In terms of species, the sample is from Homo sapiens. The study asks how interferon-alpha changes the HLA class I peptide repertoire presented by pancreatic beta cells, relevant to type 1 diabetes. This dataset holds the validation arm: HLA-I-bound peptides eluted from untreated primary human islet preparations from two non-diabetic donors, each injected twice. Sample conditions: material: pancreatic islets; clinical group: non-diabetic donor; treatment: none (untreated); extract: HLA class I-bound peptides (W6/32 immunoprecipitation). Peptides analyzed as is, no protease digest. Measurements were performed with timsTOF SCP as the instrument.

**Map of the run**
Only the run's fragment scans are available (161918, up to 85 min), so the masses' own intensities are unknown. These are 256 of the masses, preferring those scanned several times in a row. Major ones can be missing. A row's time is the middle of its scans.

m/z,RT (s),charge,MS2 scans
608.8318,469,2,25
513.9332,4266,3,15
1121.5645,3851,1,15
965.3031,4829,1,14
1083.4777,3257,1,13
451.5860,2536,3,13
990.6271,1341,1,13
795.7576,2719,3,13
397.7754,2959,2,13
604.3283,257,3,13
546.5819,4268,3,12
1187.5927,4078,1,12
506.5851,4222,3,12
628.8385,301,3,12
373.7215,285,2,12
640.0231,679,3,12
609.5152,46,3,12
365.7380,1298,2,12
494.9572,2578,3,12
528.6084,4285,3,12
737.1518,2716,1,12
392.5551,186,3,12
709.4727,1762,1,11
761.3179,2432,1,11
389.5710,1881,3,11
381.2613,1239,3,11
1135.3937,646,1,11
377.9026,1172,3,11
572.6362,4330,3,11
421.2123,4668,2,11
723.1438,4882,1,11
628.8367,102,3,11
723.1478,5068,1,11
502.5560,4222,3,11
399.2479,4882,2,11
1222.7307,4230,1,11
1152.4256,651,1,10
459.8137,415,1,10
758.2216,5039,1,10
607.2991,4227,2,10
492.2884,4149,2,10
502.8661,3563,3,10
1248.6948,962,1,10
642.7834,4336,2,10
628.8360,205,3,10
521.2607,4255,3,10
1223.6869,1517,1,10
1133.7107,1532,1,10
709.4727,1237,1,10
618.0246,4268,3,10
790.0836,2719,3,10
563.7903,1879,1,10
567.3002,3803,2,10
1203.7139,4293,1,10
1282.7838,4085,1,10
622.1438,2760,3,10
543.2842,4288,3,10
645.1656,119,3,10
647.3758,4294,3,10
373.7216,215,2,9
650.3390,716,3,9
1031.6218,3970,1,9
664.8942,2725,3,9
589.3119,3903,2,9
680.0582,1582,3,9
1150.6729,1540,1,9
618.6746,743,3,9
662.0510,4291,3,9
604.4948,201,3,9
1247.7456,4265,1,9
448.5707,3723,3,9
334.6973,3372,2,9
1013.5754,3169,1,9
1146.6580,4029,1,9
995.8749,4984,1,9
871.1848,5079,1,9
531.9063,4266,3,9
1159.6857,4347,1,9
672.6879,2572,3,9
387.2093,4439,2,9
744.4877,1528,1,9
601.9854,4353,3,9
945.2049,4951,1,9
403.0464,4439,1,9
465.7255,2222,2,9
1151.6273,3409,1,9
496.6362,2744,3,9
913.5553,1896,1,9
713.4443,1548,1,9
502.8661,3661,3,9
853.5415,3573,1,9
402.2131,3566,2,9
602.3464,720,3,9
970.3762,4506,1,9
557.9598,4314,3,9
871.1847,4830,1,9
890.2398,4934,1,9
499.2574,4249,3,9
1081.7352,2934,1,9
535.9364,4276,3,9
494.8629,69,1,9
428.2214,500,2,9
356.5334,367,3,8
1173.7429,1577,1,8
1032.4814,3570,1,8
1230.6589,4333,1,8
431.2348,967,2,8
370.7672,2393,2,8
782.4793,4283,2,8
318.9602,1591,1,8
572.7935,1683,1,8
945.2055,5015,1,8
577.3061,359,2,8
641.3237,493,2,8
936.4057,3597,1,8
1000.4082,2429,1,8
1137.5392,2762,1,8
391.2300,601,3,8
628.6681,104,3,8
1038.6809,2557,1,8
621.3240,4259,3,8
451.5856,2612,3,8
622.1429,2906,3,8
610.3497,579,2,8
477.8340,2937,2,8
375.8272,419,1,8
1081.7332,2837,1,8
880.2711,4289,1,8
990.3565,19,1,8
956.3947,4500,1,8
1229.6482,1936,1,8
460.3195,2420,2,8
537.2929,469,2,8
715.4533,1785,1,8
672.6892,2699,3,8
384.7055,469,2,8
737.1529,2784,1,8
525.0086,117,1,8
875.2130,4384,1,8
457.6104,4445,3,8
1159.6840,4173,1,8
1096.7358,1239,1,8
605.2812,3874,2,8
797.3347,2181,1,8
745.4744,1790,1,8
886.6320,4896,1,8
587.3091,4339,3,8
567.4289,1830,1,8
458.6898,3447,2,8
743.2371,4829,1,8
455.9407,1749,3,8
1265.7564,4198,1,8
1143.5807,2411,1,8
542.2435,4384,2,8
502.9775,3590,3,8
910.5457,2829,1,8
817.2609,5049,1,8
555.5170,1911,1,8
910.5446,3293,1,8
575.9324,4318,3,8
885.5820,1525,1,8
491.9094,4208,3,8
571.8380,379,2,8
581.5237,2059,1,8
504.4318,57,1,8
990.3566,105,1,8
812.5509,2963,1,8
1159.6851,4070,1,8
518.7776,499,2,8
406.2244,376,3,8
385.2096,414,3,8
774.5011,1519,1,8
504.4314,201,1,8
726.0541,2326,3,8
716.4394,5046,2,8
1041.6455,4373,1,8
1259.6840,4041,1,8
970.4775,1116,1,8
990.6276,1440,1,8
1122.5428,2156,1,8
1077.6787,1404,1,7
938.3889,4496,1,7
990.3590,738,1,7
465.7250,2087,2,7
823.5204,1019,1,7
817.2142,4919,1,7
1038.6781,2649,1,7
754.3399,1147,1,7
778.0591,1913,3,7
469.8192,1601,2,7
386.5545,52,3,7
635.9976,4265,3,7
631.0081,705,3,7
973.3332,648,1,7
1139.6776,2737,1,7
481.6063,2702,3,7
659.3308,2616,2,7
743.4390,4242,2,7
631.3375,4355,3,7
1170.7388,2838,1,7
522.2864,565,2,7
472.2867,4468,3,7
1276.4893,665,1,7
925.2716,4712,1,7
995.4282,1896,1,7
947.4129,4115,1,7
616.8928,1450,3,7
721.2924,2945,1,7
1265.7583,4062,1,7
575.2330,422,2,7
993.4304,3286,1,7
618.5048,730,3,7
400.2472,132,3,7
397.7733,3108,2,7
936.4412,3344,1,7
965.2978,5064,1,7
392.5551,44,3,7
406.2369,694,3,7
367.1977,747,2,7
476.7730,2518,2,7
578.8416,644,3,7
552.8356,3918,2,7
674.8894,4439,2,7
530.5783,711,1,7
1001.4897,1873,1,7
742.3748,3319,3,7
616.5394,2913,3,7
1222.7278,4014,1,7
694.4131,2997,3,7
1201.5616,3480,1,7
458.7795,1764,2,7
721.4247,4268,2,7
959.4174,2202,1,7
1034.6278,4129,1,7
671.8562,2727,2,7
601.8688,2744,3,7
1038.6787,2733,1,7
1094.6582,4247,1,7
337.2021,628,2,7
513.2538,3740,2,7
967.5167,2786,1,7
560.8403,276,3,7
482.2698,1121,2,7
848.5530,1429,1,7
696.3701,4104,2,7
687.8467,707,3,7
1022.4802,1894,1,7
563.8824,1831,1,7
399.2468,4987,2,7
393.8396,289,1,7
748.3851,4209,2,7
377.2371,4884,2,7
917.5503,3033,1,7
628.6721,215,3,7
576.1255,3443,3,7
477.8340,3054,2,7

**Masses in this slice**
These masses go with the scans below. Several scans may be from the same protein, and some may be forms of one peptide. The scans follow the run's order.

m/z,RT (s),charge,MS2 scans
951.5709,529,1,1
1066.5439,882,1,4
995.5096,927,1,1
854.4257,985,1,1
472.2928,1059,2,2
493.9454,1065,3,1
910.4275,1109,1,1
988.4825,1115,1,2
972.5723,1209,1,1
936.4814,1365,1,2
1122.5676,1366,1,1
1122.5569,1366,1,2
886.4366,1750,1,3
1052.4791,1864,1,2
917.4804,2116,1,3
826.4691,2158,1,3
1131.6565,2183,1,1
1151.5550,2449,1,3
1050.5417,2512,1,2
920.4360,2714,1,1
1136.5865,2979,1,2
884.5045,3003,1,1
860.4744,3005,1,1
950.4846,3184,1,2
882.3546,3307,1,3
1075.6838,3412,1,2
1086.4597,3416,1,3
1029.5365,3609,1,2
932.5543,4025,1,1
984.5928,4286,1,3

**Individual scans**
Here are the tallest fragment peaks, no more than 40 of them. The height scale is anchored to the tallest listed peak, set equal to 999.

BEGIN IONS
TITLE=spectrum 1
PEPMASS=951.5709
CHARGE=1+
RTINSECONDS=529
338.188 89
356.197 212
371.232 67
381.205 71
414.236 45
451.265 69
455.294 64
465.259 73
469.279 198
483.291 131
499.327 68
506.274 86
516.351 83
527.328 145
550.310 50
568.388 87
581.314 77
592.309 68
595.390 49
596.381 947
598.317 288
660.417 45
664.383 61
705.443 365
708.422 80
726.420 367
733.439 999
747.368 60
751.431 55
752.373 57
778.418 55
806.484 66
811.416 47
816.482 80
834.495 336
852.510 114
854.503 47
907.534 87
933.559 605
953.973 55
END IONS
Matched peaks:
y3: 356.197
y4: 469.279
y5: 598.317
y6: 726.420
y7: 854.503
b4: 483.291
b5: 596.381
b6: 733.439
b7: 834.495
y3-H2O: 338.188
y4-H2O: 451.265
y6-H2O: 708.422
b7-H2O: 816.482
a4: 455.294
a5: 568.388
a6: 705.443
a7: 806.484
precursor-H2O: 933.559
internal KEI: 371.232
internal KKEI: 499.327
Plausible peptides: {"PKKEIHTV": 0.99}

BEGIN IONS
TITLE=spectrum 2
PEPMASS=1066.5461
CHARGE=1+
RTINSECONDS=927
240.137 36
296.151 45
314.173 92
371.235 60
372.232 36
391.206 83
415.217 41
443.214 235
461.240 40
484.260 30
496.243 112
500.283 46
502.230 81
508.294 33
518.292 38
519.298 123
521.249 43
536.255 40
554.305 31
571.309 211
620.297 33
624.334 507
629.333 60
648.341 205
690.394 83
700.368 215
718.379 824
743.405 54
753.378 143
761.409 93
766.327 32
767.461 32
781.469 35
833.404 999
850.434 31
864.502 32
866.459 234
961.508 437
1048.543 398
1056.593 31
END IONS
Matched peaks:
y4: 496.243
y5: 624.334
y6: 753.378
y7: 866.459
b3: 314.173
b4: 443.214
b5: 571.309
b6: 718.379
b7: 833.404
b8: 961.508
b6-H2O: 700.368
a4: 415.217
precursor-H2O: 1048.543
internal IEK: 371.235
internal IEKF: 518.292
internal KFDK: 519.298
Plausible peptides: {"AEIEKFDKS": 0.99}

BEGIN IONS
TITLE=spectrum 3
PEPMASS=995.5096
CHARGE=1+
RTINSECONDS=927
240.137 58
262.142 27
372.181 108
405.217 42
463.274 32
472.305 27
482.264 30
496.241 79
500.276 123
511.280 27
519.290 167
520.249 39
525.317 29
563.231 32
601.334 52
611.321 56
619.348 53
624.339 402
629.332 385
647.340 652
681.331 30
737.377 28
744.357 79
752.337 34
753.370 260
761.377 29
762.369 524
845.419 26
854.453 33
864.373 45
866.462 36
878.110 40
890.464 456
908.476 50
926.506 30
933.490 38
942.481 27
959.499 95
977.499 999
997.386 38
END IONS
Relative to scan 2, the neutral mass is about 71.04 Da lighter. Shared peaks include scan 2's y4, y5, y6 and y7. Moved by the same mass: scan 2's b4 to 372.181 (b3 here), b5 to 500.276 (b4 here), b6 to 647.340 (b5 here), b7 to 762.369 (b6 here), b8 to 890.464 (b7 here).
Matched peaks:
y4: 496.241
y5: 624.339
y6: 753.370
y7: 866.462
b3: 372.181
b4: 500.276
b5: 647.340
b6: 762.369
b7: 890.464
b4-H2O: 482.264
b5-H2O: 629.332
b6-H2O: 744.357
a5: 619.348
precursor-H2O: 977.499
internal EKF: 405.217
internal KFDK: 519.290
internal EKFD: 520.249
Plausible peptides: {"EIEKFDKS": 0.99}

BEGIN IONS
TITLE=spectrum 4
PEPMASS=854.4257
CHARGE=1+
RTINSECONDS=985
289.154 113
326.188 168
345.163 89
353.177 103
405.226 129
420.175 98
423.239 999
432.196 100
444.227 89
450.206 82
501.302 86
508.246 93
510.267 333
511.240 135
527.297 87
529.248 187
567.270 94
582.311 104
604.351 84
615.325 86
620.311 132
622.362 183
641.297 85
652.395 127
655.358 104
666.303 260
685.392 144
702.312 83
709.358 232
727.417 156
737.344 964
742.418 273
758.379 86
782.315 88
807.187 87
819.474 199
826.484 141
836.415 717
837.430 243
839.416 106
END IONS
Matched peaks:
y3: 326.188
y4: 423.239
y5: 510.267
b4: 345.163
b5: 432.196
b6: 529.248
b7: 666.303
b8: 737.344
y4-H2O: 405.226
b6-H2O: 511.240
a8: 709.358
precursor-H2O: 836.415
precursor-H2O isotope: 837.430
Plausible peptides: {"AMAASPHAV": 0.99}

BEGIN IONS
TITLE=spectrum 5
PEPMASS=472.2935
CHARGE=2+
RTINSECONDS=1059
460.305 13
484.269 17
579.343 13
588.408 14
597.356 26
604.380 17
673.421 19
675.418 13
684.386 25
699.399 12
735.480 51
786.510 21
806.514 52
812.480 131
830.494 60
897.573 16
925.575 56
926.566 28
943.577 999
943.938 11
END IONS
Matched peaks:
y5: 588.408
y6: 735.480
y7: 806.514
b4: 484.269
b5: 597.356
b6: 684.386
b7: 812.480
b5-H2O: 579.343
precursor: 943.577
Plausible peptides: {"HAFKISKI": 0.99}

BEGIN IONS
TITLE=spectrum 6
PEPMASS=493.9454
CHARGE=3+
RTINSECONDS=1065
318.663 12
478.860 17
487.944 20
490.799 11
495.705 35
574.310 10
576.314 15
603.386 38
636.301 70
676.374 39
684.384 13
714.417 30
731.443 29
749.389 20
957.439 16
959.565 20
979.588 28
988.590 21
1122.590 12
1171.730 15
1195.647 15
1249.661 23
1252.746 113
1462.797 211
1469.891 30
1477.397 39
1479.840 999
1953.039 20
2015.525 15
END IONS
Matched peaks:
y5: 603.386
y6: 731.443
y8: 959.565
y11++: 676.374
b5: 636.301
b5++: 318.663
b6: 749.389
y6-NH3: 714.417
precursor-H2O+++: 487.944
precursor: 1479.840
Plausible peptides: {"KTYQDIQNTIKK": 0.90}

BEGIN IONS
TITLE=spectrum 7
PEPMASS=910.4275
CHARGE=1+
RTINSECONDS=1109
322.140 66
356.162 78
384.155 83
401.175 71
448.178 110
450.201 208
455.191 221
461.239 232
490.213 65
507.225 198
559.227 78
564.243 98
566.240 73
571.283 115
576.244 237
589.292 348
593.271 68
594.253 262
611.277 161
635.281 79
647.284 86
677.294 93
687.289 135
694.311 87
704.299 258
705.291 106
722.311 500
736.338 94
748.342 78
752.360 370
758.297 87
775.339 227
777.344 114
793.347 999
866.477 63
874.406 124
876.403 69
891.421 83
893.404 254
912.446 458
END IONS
Matched peaks:
y5: 461.239
y6: 589.292
y7: 752.360
b3: 322.140
b4: 450.201
b5: 507.225
b6: 594.253
b7: 722.311
b8: 793.347
y6-H2O: 571.283
b6-H2O: 576.244
b7-H2O: 704.299
b7-NH3: 705.291
b8-H2O: 775.339
a7: 694.311
precursor-NH3: 893.404
internal QGSQ: 401.175
Plausible peptides: {"SAYQGSQAV": 0.99}

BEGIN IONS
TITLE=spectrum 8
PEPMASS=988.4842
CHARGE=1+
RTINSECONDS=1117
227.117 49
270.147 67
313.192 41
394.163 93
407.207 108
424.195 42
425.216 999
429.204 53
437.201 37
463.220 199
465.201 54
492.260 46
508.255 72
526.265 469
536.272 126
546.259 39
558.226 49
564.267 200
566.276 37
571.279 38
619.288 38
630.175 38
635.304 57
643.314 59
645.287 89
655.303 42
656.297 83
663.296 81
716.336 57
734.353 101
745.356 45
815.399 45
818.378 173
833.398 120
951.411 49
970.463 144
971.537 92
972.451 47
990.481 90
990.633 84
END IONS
Matched peaks:
y2: 227.117
y4: 425.216
y5: 526.265
y6: 655.303
y7: 818.378
b4: 463.220
b5: 564.267
b8: 833.398
y4-H2O: 407.207
y5-H2O: 508.255
b5-H2O: 546.259
b6-H2O: 643.314
b8-H2O: 815.399
a5: 536.272
precursor-H2O: 970.463
internal PTA: 270.147
internal YET: 394.163
internal ETPT: 429.204
Plausible peptides: {"AVYETPTAH": 0.99}

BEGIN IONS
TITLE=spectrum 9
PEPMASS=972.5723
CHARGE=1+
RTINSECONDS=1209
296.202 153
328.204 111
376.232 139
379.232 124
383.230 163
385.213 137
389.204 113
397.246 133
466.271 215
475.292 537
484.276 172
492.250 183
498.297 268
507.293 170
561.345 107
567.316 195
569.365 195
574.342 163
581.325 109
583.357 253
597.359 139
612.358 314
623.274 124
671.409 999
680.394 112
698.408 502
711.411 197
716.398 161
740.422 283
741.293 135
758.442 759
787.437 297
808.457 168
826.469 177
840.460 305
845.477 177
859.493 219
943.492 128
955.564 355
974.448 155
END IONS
Matched peaks:
y4: 475.292
y5: 574.342
y6: 671.409
y7: 758.442
y8: 859.493
b5: 498.297
b6: 597.359
b7: 698.408
b8: 826.469
y7-H2O: 740.422
b7-H2O: 680.394
b8-H2O: 808.457
a6: 569.365
precursor-NH3: 955.564
internal PVV: 296.202
internal SPVV: 383.230
internal TSPV: 385.213
internal PVVT: 397.246
Plausible peptides: {"ITSPVVTQK": 0.99}

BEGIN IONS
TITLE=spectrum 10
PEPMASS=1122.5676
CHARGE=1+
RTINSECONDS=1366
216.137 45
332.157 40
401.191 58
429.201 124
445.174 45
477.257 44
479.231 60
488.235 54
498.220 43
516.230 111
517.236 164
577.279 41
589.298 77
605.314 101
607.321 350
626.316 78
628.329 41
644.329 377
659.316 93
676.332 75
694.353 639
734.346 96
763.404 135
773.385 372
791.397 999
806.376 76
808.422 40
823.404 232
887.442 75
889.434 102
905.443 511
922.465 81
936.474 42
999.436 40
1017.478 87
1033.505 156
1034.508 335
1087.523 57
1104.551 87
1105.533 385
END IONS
Matched peaks:
y3: 332.157
y4: 479.231
y5: 607.321
y6: 694.353
y7: 823.404
y8: 936.474
b4: 429.201
b5: 516.230
b6: 644.329
b7: 791.397
b8: 905.443
b9: 1033.505
y6-H2O: 676.332
y7-NH3: 806.376
b5-H2O: 498.220
b6-H2O: 626.316
b7-H2O: 773.385
b8-H2O: 887.442
a5: 488.235
a7: 763.404
precursor-H2O: 1104.551
precursor-NH3: 1105.533
internal SK: 216.137
Plausible peptides: {"GEIESKFNQA": 0.90}

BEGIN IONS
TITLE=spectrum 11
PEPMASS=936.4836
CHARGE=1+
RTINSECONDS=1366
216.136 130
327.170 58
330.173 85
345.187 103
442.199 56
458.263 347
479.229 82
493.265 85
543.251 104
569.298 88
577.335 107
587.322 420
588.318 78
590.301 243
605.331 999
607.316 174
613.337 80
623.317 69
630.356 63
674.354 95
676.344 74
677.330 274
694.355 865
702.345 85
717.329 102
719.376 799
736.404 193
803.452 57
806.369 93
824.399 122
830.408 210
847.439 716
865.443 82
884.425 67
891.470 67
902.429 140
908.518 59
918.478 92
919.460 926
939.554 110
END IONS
Against scan 10, this peptide measures about 186.08 Da lighter. Shared peaks include scan 10's y4, y5 and y6. Shifted by that mass: scan 10's b8 to 719.376 (b6 here), b9 to 847.439 (b7 here).
Matched peaks:
y4: 479.229
y5: 607.316
y6: 694.355
b3: 330.173
b4: 458.263
b5: 605.331
b6: 719.376
b7: 847.439
y5-NH3: 590.301
y6-H2O: 676.344
y6-NH3: 677.330
y7-NH3: 806.369
b5-H2O: 587.322
b6-NH3: 702.345
b7-NH3: 830.408
a5: 577.335
precursor-H2O: 918.478
precursor-NH3: 919.460
internal SK: 216.136
b5-H2O isotope: 588.318
Plausible peptides: {"IESKFNQA": 0.99}

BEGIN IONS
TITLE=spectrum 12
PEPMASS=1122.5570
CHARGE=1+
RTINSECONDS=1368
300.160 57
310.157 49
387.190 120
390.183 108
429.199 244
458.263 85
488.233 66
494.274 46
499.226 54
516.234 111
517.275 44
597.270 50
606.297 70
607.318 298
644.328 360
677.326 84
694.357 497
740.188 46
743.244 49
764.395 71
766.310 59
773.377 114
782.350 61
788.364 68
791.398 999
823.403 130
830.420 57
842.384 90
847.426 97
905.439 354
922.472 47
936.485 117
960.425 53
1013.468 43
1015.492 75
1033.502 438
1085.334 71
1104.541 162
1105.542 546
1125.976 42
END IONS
Same precursor as scan 10 and at about the same time. Shared peaks include scan 10's b6, b7, b8, b9, y5, y6, y7 and y8.
Matched peaks:
y5: 607.318
y6: 694.357
y7: 823.403
y8: 936.485
b3: 300.160
b4: 429.199
b5: 516.234
b6: 644.328
b7: 791.398
b8: 905.439
b9: 1033.502
y6-NH3: 677.326
b7-H2O: 773.377
b9-H2O: 1015.492
a5: 488.233
precursor-H2O: 1104.541
internal FNQ: 390.183
internal IESK: 458.263
Plausible peptides: {"GEIESKFNQA": 0.99}

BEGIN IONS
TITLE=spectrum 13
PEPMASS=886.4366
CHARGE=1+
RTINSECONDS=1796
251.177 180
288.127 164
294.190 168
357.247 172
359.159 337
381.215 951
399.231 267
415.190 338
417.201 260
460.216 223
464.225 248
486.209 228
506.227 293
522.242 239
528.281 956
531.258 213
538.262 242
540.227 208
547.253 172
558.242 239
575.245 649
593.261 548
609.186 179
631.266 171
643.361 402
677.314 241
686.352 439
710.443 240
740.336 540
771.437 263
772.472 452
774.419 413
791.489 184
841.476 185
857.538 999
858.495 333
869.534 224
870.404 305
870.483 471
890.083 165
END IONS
Matched peaks:
y2: 294.190
y3: 381.215
y4: 528.281
y6: 686.352
b3: 288.127
b4: 359.159
b5: 506.227
b6: 593.261
b7: 740.336
b6-H2O: 575.245
Plausible peptides: {"AESAFSFK": 0.98}

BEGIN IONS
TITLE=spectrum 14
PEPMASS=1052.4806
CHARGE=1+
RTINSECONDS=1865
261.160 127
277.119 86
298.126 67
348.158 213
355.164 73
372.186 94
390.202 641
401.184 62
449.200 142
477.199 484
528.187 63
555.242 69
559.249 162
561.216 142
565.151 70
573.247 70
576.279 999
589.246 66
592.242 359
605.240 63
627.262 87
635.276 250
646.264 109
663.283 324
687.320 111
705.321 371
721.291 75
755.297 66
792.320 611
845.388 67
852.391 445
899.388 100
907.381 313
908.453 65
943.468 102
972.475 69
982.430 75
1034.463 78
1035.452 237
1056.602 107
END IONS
Matched peaks:
y2: 261.160
y3: 390.202
y4: 576.279
y5: 705.321
y6: 852.391
b3: 348.158
b4: 477.199
b5: 663.283
b6: 792.320
y3-H2O: 372.186
y4-NH3: 559.249
y5-H2O: 687.320
a4: 449.200
a5: 635.276
precursor-H2O: 1034.463
precursor-NH3: 1035.452
internal EF: 277.119
internal EFEW: 592.242
Plausible peptides: {"AEFEWENK": 0.99}

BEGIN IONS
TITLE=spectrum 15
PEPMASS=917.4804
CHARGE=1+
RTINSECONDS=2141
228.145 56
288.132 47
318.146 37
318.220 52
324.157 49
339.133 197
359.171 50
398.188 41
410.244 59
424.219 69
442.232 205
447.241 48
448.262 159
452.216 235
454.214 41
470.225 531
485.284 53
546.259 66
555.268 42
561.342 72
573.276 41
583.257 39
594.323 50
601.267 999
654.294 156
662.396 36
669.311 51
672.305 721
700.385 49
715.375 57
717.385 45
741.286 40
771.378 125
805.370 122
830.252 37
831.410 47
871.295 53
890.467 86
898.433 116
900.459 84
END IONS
Matched peaks:
y4: 448.262
y5: 561.342
y6: 662.396
b5: 470.225
b6: 601.267
b7: 672.305
b8: 771.378
b4-H2O: 339.133
b5-H2O: 452.216
b6-H2O: 583.257
b7-H2O: 654.294
a5: 442.232
a6: 573.276
precursor-NH3: 900.459
Plausible peptides: {"(pyro)-QSGTIMAVK": 0.99}

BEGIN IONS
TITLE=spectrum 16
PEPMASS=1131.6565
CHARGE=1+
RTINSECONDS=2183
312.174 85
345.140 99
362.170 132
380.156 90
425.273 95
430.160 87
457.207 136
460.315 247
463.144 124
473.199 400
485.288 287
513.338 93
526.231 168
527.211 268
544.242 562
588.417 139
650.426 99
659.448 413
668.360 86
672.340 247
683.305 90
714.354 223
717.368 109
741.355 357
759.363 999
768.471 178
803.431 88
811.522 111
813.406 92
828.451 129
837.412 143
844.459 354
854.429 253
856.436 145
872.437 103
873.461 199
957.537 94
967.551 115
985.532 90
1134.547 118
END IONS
Matched peaks:
y4: 460.315
y5: 588.417
y6: 659.448
b3: 345.140
b4: 473.199
b5: 544.242
b6: 672.340
b7: 759.363
b8: 872.437
b9: 985.532
b5-H2O: 526.231
b5-NH3: 527.211
b7-H2O: 741.355
b8-H2O: 854.429
a8: 844.459
a9: 957.537
internal EQQA: 457.207
Plausible peptides: {"SEQQAKSLLK": 0.99}

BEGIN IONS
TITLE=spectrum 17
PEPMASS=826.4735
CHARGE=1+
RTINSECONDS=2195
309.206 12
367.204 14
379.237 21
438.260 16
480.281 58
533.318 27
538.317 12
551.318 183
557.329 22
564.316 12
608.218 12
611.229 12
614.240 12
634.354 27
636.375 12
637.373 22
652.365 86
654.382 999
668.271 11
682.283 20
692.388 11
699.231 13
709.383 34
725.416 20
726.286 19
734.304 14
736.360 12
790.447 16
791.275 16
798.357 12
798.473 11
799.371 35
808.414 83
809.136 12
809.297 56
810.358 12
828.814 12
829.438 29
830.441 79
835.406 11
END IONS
Matched peaks:
y6: 557.329
y7: 654.382
y8: 725.416
b5: 480.281
b6: 551.318
b7: 652.365
b8: 709.383
y7-H2O: 636.375
b7-H2O: 634.354
internal APPI: 379.237
Plausible peptides: {"TAPPIATGV": 0.99}

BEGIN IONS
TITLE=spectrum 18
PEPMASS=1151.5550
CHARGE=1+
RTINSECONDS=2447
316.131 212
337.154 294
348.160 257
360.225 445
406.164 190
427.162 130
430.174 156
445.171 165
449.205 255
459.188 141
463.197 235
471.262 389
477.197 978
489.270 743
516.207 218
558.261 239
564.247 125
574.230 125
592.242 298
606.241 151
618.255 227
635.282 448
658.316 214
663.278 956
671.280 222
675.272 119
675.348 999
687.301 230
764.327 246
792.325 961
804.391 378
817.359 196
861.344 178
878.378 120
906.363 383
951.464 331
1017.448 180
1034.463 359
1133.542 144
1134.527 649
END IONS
Against scan 14, this peptide measures about 99.07 Da heavier. The peaks in common include that scan's b3, b4, b5 and b6. Shifted by that mass: scan 14's y2 to 360.225 (y3 here), y3 to 489.270 (y4 here), y4 to 675.348 (y5 here), y5 to 804.391 (y6 here), y6 to 951.464 (y7 here).
Matched peaks:
y3: 360.225
y4: 489.270
y5: 675.348
y6: 804.391
y7: 951.464
b3: 348.160
b4: 477.197
b5: 663.278
b6: 792.325
b7: 906.363
b8: 1034.463
y4-H2O: 471.262
y5-NH3: 658.316
b4-H2O: 459.188
b8-NH3: 1017.448
a4: 449.205
a5: 635.282
a6: 764.327
a7: 878.378
precursor-H2O: 1133.542
precursor-NH3: 1134.527
internal EW: 316.131
internal EFE: 406.164
internal EWE-H2O: 427.162
internal WEN: 430.174
internal EWE: 445.171
internal FEW: 463.197
internal WENK: 558.261
internal EFEW: 592.242
Plausible peptides: {"AEFEWENKV": 0.99}

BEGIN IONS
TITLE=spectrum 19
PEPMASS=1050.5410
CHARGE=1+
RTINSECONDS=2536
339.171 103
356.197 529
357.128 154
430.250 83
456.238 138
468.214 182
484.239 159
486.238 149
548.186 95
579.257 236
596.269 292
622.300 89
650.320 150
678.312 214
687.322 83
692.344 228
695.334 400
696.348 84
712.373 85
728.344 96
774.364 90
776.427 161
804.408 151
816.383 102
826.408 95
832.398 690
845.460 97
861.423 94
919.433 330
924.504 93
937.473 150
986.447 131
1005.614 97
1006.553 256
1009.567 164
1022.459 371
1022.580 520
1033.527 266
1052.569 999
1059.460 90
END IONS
Matched peaks:
y3: 356.197
y6: 712.373
y7: 826.408
b3: 339.171
b4: 468.214
b5: 596.269
b6: 695.334
b7: 832.398
b8: 919.433
b5-NH3: 579.257
b6-NH3: 678.312
a7: 804.408
precursor-NH3: 1033.527
b6 isotope: 696.348
Plausible peptides: {"(pyro)-QLNEQVHSL": 0.99}

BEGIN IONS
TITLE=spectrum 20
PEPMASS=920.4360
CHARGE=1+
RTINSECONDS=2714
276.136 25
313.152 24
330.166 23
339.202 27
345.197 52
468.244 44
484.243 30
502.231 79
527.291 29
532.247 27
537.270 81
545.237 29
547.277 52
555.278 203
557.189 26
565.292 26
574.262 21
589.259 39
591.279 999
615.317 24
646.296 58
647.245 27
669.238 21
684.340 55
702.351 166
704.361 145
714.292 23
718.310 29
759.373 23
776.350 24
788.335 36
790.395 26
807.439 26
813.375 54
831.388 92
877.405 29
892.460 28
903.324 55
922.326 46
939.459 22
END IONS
Matched peaks:
y6: 591.279
y7: 704.361
b3: 330.166
b5: 484.243
b6: 555.278
b7: 702.351
b8: 831.388
b6-H2O: 537.270
b7-H2O: 684.340
b8-H2O: 813.375
a6: 527.291
internal GAF: 276.136
internal LPGA: 339.202
internal PGAFE: 502.231
Plausible peptides: {"SELPGAFEA": 0.99}

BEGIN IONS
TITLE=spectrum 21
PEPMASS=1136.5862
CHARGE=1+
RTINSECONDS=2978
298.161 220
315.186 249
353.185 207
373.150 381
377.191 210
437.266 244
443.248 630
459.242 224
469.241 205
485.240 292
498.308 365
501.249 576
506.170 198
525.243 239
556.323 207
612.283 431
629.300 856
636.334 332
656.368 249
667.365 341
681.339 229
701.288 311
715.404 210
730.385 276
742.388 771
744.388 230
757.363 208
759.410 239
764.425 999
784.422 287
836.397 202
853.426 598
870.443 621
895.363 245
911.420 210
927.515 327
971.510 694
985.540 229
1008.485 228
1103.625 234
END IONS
Matched peaks:
y5: 636.334
y6: 764.425
b3: 373.150
b4: 501.249
b5: 629.300
b6: 742.388
b7: 870.443
b8: 971.510
b5-NH3: 612.283
b7-NH3: 853.426
internal WK: 315.186
internal KQLQ: 498.308
internal WKQL: 556.323
Plausible peptides: {"DAWKQLQTF": 0.99}

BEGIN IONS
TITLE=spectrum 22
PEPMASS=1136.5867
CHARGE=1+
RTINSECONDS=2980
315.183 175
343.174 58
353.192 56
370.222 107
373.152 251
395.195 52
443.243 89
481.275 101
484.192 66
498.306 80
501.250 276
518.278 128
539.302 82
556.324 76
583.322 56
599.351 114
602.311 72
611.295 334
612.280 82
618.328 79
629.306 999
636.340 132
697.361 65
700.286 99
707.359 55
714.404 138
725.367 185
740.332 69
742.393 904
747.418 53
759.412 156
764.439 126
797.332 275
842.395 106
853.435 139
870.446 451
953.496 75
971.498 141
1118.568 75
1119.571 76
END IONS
Same precursor as scan 21 and at about the same time. Shared peaks include that scan's b3, b4, b5, b6, b7, b8, y5 and y6.
Matched peaks:
y3: 395.195
y5: 636.340
y6: 764.439
b3: 373.152
b4: 501.250
b5: 629.306
b6: 742.393
b7: 870.446
b8: 971.498
y5-H2O: 618.328
y6-NH3: 747.418
b5-H2O: 611.295
b5-NH3: 612.280
b6-NH3: 725.367
b7-NH3: 853.435
b8-H2O: 953.496
a6: 714.404
precursor-H2O: 1118.568
precursor-NH3: 1119.571
internal WK: 315.183
internal WKQ: 443.243
internal KQLQ: 498.306
internal WKQL: 556.324
Plausible peptides: {"DAWKQLQTF": 0.99}

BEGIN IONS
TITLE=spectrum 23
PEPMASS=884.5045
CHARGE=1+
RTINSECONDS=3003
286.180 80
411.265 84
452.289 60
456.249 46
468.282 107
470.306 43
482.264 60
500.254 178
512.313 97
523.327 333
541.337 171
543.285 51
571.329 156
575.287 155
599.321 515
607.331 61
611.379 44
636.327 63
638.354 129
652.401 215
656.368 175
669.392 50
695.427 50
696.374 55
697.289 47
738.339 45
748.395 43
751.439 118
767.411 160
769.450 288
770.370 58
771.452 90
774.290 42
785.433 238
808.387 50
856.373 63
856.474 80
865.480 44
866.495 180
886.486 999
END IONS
Matched peaks:
y3: 286.180
y6: 575.287
y8: 785.433
b4: 411.265
b5: 468.282
b6: 599.321
b7: 696.374
b8: 767.411
a6: 571.329
precursor-H2O: 866.495
internal PITGM: 500.254
Plausible peptides: {"VPITGMPAV": 0.99}

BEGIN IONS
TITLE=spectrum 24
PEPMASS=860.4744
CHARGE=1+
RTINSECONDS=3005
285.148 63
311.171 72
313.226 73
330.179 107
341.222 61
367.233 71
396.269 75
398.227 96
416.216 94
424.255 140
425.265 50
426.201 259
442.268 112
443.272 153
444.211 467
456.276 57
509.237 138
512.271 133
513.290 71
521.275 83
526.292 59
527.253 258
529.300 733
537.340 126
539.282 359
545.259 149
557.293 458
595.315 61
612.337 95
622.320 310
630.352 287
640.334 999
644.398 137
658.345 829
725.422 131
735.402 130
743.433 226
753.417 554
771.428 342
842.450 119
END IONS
Matched peaks:
y7: 644.398
b5: 444.211
b6: 557.293
b7: 658.345
b8: 771.428
y5-H2O: 456.276
b5-H2O: 426.201
b6-H2O: 539.282
b7-H2O: 640.334
b8-H2O: 753.417
a5: 416.216
a6: 529.300
a7: 630.352
a8: 743.433
precursor-H2O: 842.450
internal IGGI: 341.222
Plausible peptides: {"SEIGGITIA": 0.99}

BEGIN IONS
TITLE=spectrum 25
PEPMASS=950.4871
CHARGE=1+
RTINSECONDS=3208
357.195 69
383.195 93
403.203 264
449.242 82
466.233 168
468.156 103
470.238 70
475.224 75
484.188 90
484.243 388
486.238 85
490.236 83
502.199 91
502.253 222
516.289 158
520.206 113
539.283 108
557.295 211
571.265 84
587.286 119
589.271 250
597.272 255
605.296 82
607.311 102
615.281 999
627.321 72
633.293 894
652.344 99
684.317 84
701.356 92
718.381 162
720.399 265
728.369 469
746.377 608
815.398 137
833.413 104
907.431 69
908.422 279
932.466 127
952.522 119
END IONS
Matched peaks:
y4: 449.242
y6: 607.311
y7: 720.399
b5: 502.253
b6: 633.293
b7: 746.377
b8: 833.413
b4-H2O: 383.195
b5-H2O: 484.243
b6-H2O: 615.281
b7-H2O: 728.369
b8-H2O: 815.398
a6: 605.296
a7: 718.381
internal IGTM: 403.203
Plausible peptides: {"TEIGTMISV": 0.99}

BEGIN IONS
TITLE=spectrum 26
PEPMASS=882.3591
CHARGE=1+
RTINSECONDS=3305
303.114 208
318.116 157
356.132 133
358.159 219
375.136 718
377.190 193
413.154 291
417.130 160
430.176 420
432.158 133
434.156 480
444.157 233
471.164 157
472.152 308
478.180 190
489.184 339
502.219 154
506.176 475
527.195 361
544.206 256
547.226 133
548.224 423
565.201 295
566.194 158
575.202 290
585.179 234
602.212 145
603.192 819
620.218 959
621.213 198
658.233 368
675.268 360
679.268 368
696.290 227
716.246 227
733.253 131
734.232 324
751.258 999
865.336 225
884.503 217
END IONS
Matched peaks:
y3: 377.190
y6: 696.290
b3: 318.116
b4: 375.136
b5: 506.176
b6: 620.218
b7: 751.258
y5-NH3: 548.224
y6-NH3: 679.268
b6-H2O: 602.212
b6-NH3: 603.192
b7-H2O: 733.253
b7-NH3: 734.232
a5: 478.180
precursor-NH3: 865.336
internal GMN: 303.114
internal MGMN: 434.156
b6 isotope: 621.213
Plausible peptides: {"DAMGMNMI": 0.99}

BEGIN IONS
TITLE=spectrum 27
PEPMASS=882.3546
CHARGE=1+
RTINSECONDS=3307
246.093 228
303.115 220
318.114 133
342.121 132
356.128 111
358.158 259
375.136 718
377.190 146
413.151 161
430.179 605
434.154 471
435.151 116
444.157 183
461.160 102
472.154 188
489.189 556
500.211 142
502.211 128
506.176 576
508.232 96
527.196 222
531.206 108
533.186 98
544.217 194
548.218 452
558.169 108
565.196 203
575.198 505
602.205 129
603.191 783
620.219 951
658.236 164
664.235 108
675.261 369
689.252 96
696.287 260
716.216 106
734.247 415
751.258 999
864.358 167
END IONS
Same precursor as scan 26 and at about the same time. The peaks in common include scan 26's b3, b4, b5, b6, b7, y3 and y6.
Matched peaks:
y3: 377.190
y4: 508.232
y6: 696.287
b3: 318.114
b4: 375.136
b5: 506.176
b6: 620.219
b7: 751.258
y5-NH3: 548.218
b6-H2O: 602.205
b6-NH3: 603.191
b7-NH3: 734.247
precursor-H2O: 864.358
internal MN: 246.093
internal GMN: 303.115
internal MGMN: 434.154
internal MGMN isotope: 435.151
Plausible peptides: {"DAMGMNMI": 0.99}

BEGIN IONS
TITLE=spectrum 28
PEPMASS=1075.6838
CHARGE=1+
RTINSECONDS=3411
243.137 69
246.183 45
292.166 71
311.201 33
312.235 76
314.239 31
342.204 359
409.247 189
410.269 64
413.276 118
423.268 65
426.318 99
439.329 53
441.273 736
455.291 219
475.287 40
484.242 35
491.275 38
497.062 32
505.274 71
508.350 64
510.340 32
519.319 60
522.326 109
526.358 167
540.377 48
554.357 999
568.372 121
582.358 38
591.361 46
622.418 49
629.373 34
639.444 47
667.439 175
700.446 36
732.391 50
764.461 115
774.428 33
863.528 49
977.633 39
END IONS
Matched peaks:
y2: 246.183
y3: 409.247
y4: 522.326
y6: 764.461
y7: 863.528
b3: 312.235
b4: 441.273
b5: 554.357
b6: 667.439
b4-H2O: 423.268
a4: 413.276
a5: 526.358
a6: 639.444
internal EL: 243.137
internal YK: 292.166
internal IVE: 342.204
internal IVEL: 455.291
Plausible peptides: {"VIVELIYKV": 0.99}

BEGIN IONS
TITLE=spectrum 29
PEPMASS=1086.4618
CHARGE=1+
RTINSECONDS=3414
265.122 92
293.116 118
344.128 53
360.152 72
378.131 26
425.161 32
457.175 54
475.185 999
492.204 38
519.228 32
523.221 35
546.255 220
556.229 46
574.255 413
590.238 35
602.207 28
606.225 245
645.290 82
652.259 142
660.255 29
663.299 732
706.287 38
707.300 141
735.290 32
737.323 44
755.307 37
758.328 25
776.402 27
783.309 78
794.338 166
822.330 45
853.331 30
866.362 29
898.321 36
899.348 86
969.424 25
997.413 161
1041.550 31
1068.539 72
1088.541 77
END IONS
Matched peaks:
y6: 663.299
y7: 794.338
b2: 293.116
b6: 783.309
b7: 898.321
b8: 997.413
y6-H2O: 645.290
a2: 265.122
a6: 755.307
internal MPD: 344.128
internal PDF: 360.152
internal DFD: 378.131
internal PDFD: 475.185
internal PDFDV: 574.255
Plausible peptides: {"YEMPDFDVA": 0.99}

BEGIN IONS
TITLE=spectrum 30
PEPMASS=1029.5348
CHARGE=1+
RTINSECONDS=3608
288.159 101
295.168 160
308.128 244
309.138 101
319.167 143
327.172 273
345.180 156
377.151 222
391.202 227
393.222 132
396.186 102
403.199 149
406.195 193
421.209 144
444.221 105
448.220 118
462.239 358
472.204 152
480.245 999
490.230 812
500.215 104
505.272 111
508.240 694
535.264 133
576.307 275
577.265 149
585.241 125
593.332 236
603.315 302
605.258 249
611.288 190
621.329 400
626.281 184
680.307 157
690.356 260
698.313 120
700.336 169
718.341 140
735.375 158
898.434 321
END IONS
Matched peaks:
y2: 295.168
b3: 288.159
b4: 345.180
b5: 508.240
b6: 621.329
b7: 735.375
b8: 898.434
y3-H2O: 391.202
y4-NH3: 505.272
b4-H2O: 327.172
b5-H2O: 490.230
b6-H2O: 603.315
b7-NH3: 718.341
a5: 480.245
a6: 593.332
internal SGY: 308.128
internal LSGY: 421.209
internal GYIN: 448.220
Plausible peptides: {"SLSGYINYL": 0.99}

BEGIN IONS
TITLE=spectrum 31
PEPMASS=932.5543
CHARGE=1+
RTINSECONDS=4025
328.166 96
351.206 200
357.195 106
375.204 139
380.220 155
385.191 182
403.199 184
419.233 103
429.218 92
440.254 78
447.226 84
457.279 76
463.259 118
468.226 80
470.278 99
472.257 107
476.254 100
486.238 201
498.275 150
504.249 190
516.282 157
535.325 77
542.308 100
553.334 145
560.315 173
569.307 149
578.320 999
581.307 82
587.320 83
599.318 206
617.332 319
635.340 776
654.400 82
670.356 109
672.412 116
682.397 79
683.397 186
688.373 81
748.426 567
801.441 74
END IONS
Matched peaks:
y3: 380.220
y5: 578.320
y6: 635.340
y7: 748.426
b6: 553.334
y4-H2O: 463.259
y5-H2O: 560.315
y6-H2O: 617.332
b6-H2O: 535.325
b7-H2O: 682.397
internal GPTF: 403.199
internal PTFT: 447.226
Plausible peptides: {"AILGPTFTL": 0.99}

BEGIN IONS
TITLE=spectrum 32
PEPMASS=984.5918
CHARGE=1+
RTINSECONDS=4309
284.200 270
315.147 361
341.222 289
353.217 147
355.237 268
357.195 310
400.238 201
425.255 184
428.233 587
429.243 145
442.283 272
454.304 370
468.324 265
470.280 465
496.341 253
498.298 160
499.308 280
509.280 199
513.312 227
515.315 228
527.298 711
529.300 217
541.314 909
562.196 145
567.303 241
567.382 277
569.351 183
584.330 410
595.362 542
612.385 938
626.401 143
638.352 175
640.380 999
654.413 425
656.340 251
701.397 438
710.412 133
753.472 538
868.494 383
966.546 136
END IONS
Matched peaks:
y5: 515.315
y6: 701.397
b3: 284.200
b4: 470.280
b5: 527.298
b6: 640.380
b7: 753.472
y5-NH3: 498.298
y8-NH3: 868.494
b5-H2O: 509.280
a4: 442.283
a5: 499.308
a6: 612.385
precursor-H2O: 966.546
internal AWG: 315.147
internal LLN: 341.222
internal WGL: 357.195
internal LAWG: 428.233
internal LAWG isotope: 429.243
Plausible peptides: {"VLAWGLLNV": 0.99}

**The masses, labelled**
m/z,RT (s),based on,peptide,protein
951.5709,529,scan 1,PKKEIHTV,PTPA
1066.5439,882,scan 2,AEIEKFDKS,TMSB4Y (or a close relative)
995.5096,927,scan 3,EIEKFDKS,TMSB4Y (or a close relative)
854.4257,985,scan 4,AMAASPHAV,HNRNPA0
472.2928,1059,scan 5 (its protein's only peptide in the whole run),HAFKISKI,UTP4 (rests on one peptide)
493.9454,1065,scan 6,KTYQDIQNTIKK,POLR2A
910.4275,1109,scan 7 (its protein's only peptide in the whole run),SAYQGSQAV,PAPLN (rests on one peptide)
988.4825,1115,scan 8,AVYETPTAH,TOLLIP
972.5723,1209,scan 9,ITSPVVTQK,HMGCR
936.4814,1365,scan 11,IESKFNQA,POLR2A
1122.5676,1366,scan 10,GEIESKFNQA,POLR2A
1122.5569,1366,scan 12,GEIESKFNQA,POLR2A
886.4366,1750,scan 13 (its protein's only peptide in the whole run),AESAFSFK,COPS8 (rests on one peptide)
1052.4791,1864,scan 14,AEFEWENK,COPB1
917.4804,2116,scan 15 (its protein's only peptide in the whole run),(pyro)-QSGTIMAVK,MAP2K3 (rests on one peptide)
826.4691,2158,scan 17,TAPPIATGV,PRRC2C
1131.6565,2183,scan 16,SEQQAKSLLK,STAT5A (or a close relative)
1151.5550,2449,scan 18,AEFEWENKV,COPB1
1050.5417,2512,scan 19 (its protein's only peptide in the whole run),(pyro)-QLNEQVHSL,MAPRE2 (rests on one peptide)
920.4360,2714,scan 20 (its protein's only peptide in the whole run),SELPGAFEA,CAPNS1 (rests on one peptide)
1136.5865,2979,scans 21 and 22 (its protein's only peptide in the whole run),DAWKQLQTF,ACOT1 (or a close relative) (rests on one peptide)
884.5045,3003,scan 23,VPITGMPAV,TOLLIP
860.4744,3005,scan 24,SEIGGITIA,STAT5A (or a close relative)
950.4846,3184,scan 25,TEIGTMISV,PRRC2C
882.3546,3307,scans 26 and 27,DAMGMNMI,HMGCR
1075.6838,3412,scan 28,VIVELIYKV,COPB1
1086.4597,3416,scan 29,YEMPDFDVA,POLR2A
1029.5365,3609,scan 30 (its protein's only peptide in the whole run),SLSGYINYL,WDR1 (rests on one peptide)
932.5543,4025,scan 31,AILGPTFTL,HMGCR
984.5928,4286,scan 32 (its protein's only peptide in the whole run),VLAWGLLNV,TMEM209 (rests on one peptide)

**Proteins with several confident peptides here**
- Scans 2 and 3: 2 peptides of Thymosin beta-4, Y-chromosomal (TMSB4Y, O14604). These scans cover residues 8-16 of its 44 residues. Each could also come from a close relative.
- Scans 6, 10, 11, 12 and 29: 4 peptides of DNA-directed RNA polymerase II subunit RPB1 (POLR2A, P24928). These scans cover residues 697-708, 1070-1079 and 1197-1205 of its 1970 residues.
- Scans 8 and 23: 2 peptides of Toll-interacting protein (TOLLIP, Q9H0E2). These scans cover residues 84-92 and 200-208 of its 274 residues.
- Scans 9, 26, 27 and 31: 3 peptides of 3-hydroxy-3-methylglutaryl-coenzyme A reductase (HMGCR, P04035). These scans cover residues 162-170, 354-362 and 653-660 of its 888 residues.
- Scans 14, 18 and 28: 3 peptides of Coatomer subunit beta (COPB1, P53618). These scans cover residues 226-234 and 845-853 of its 953 residues.
- Scans 16 and 24: 2 peptides of Signal transducer and activator of transcription 5A (STAT5A, P42229). These scans cover residues 375-384 and 622-630 of its 794 residues. Each could also come from a close relative.
- Scans 17 and 25: 2 peptides of Protein PRRC2C (PRRC2C, Q9Y520). These scans cover residues 2166-2174 and 2273-2281 of its 2896 residues.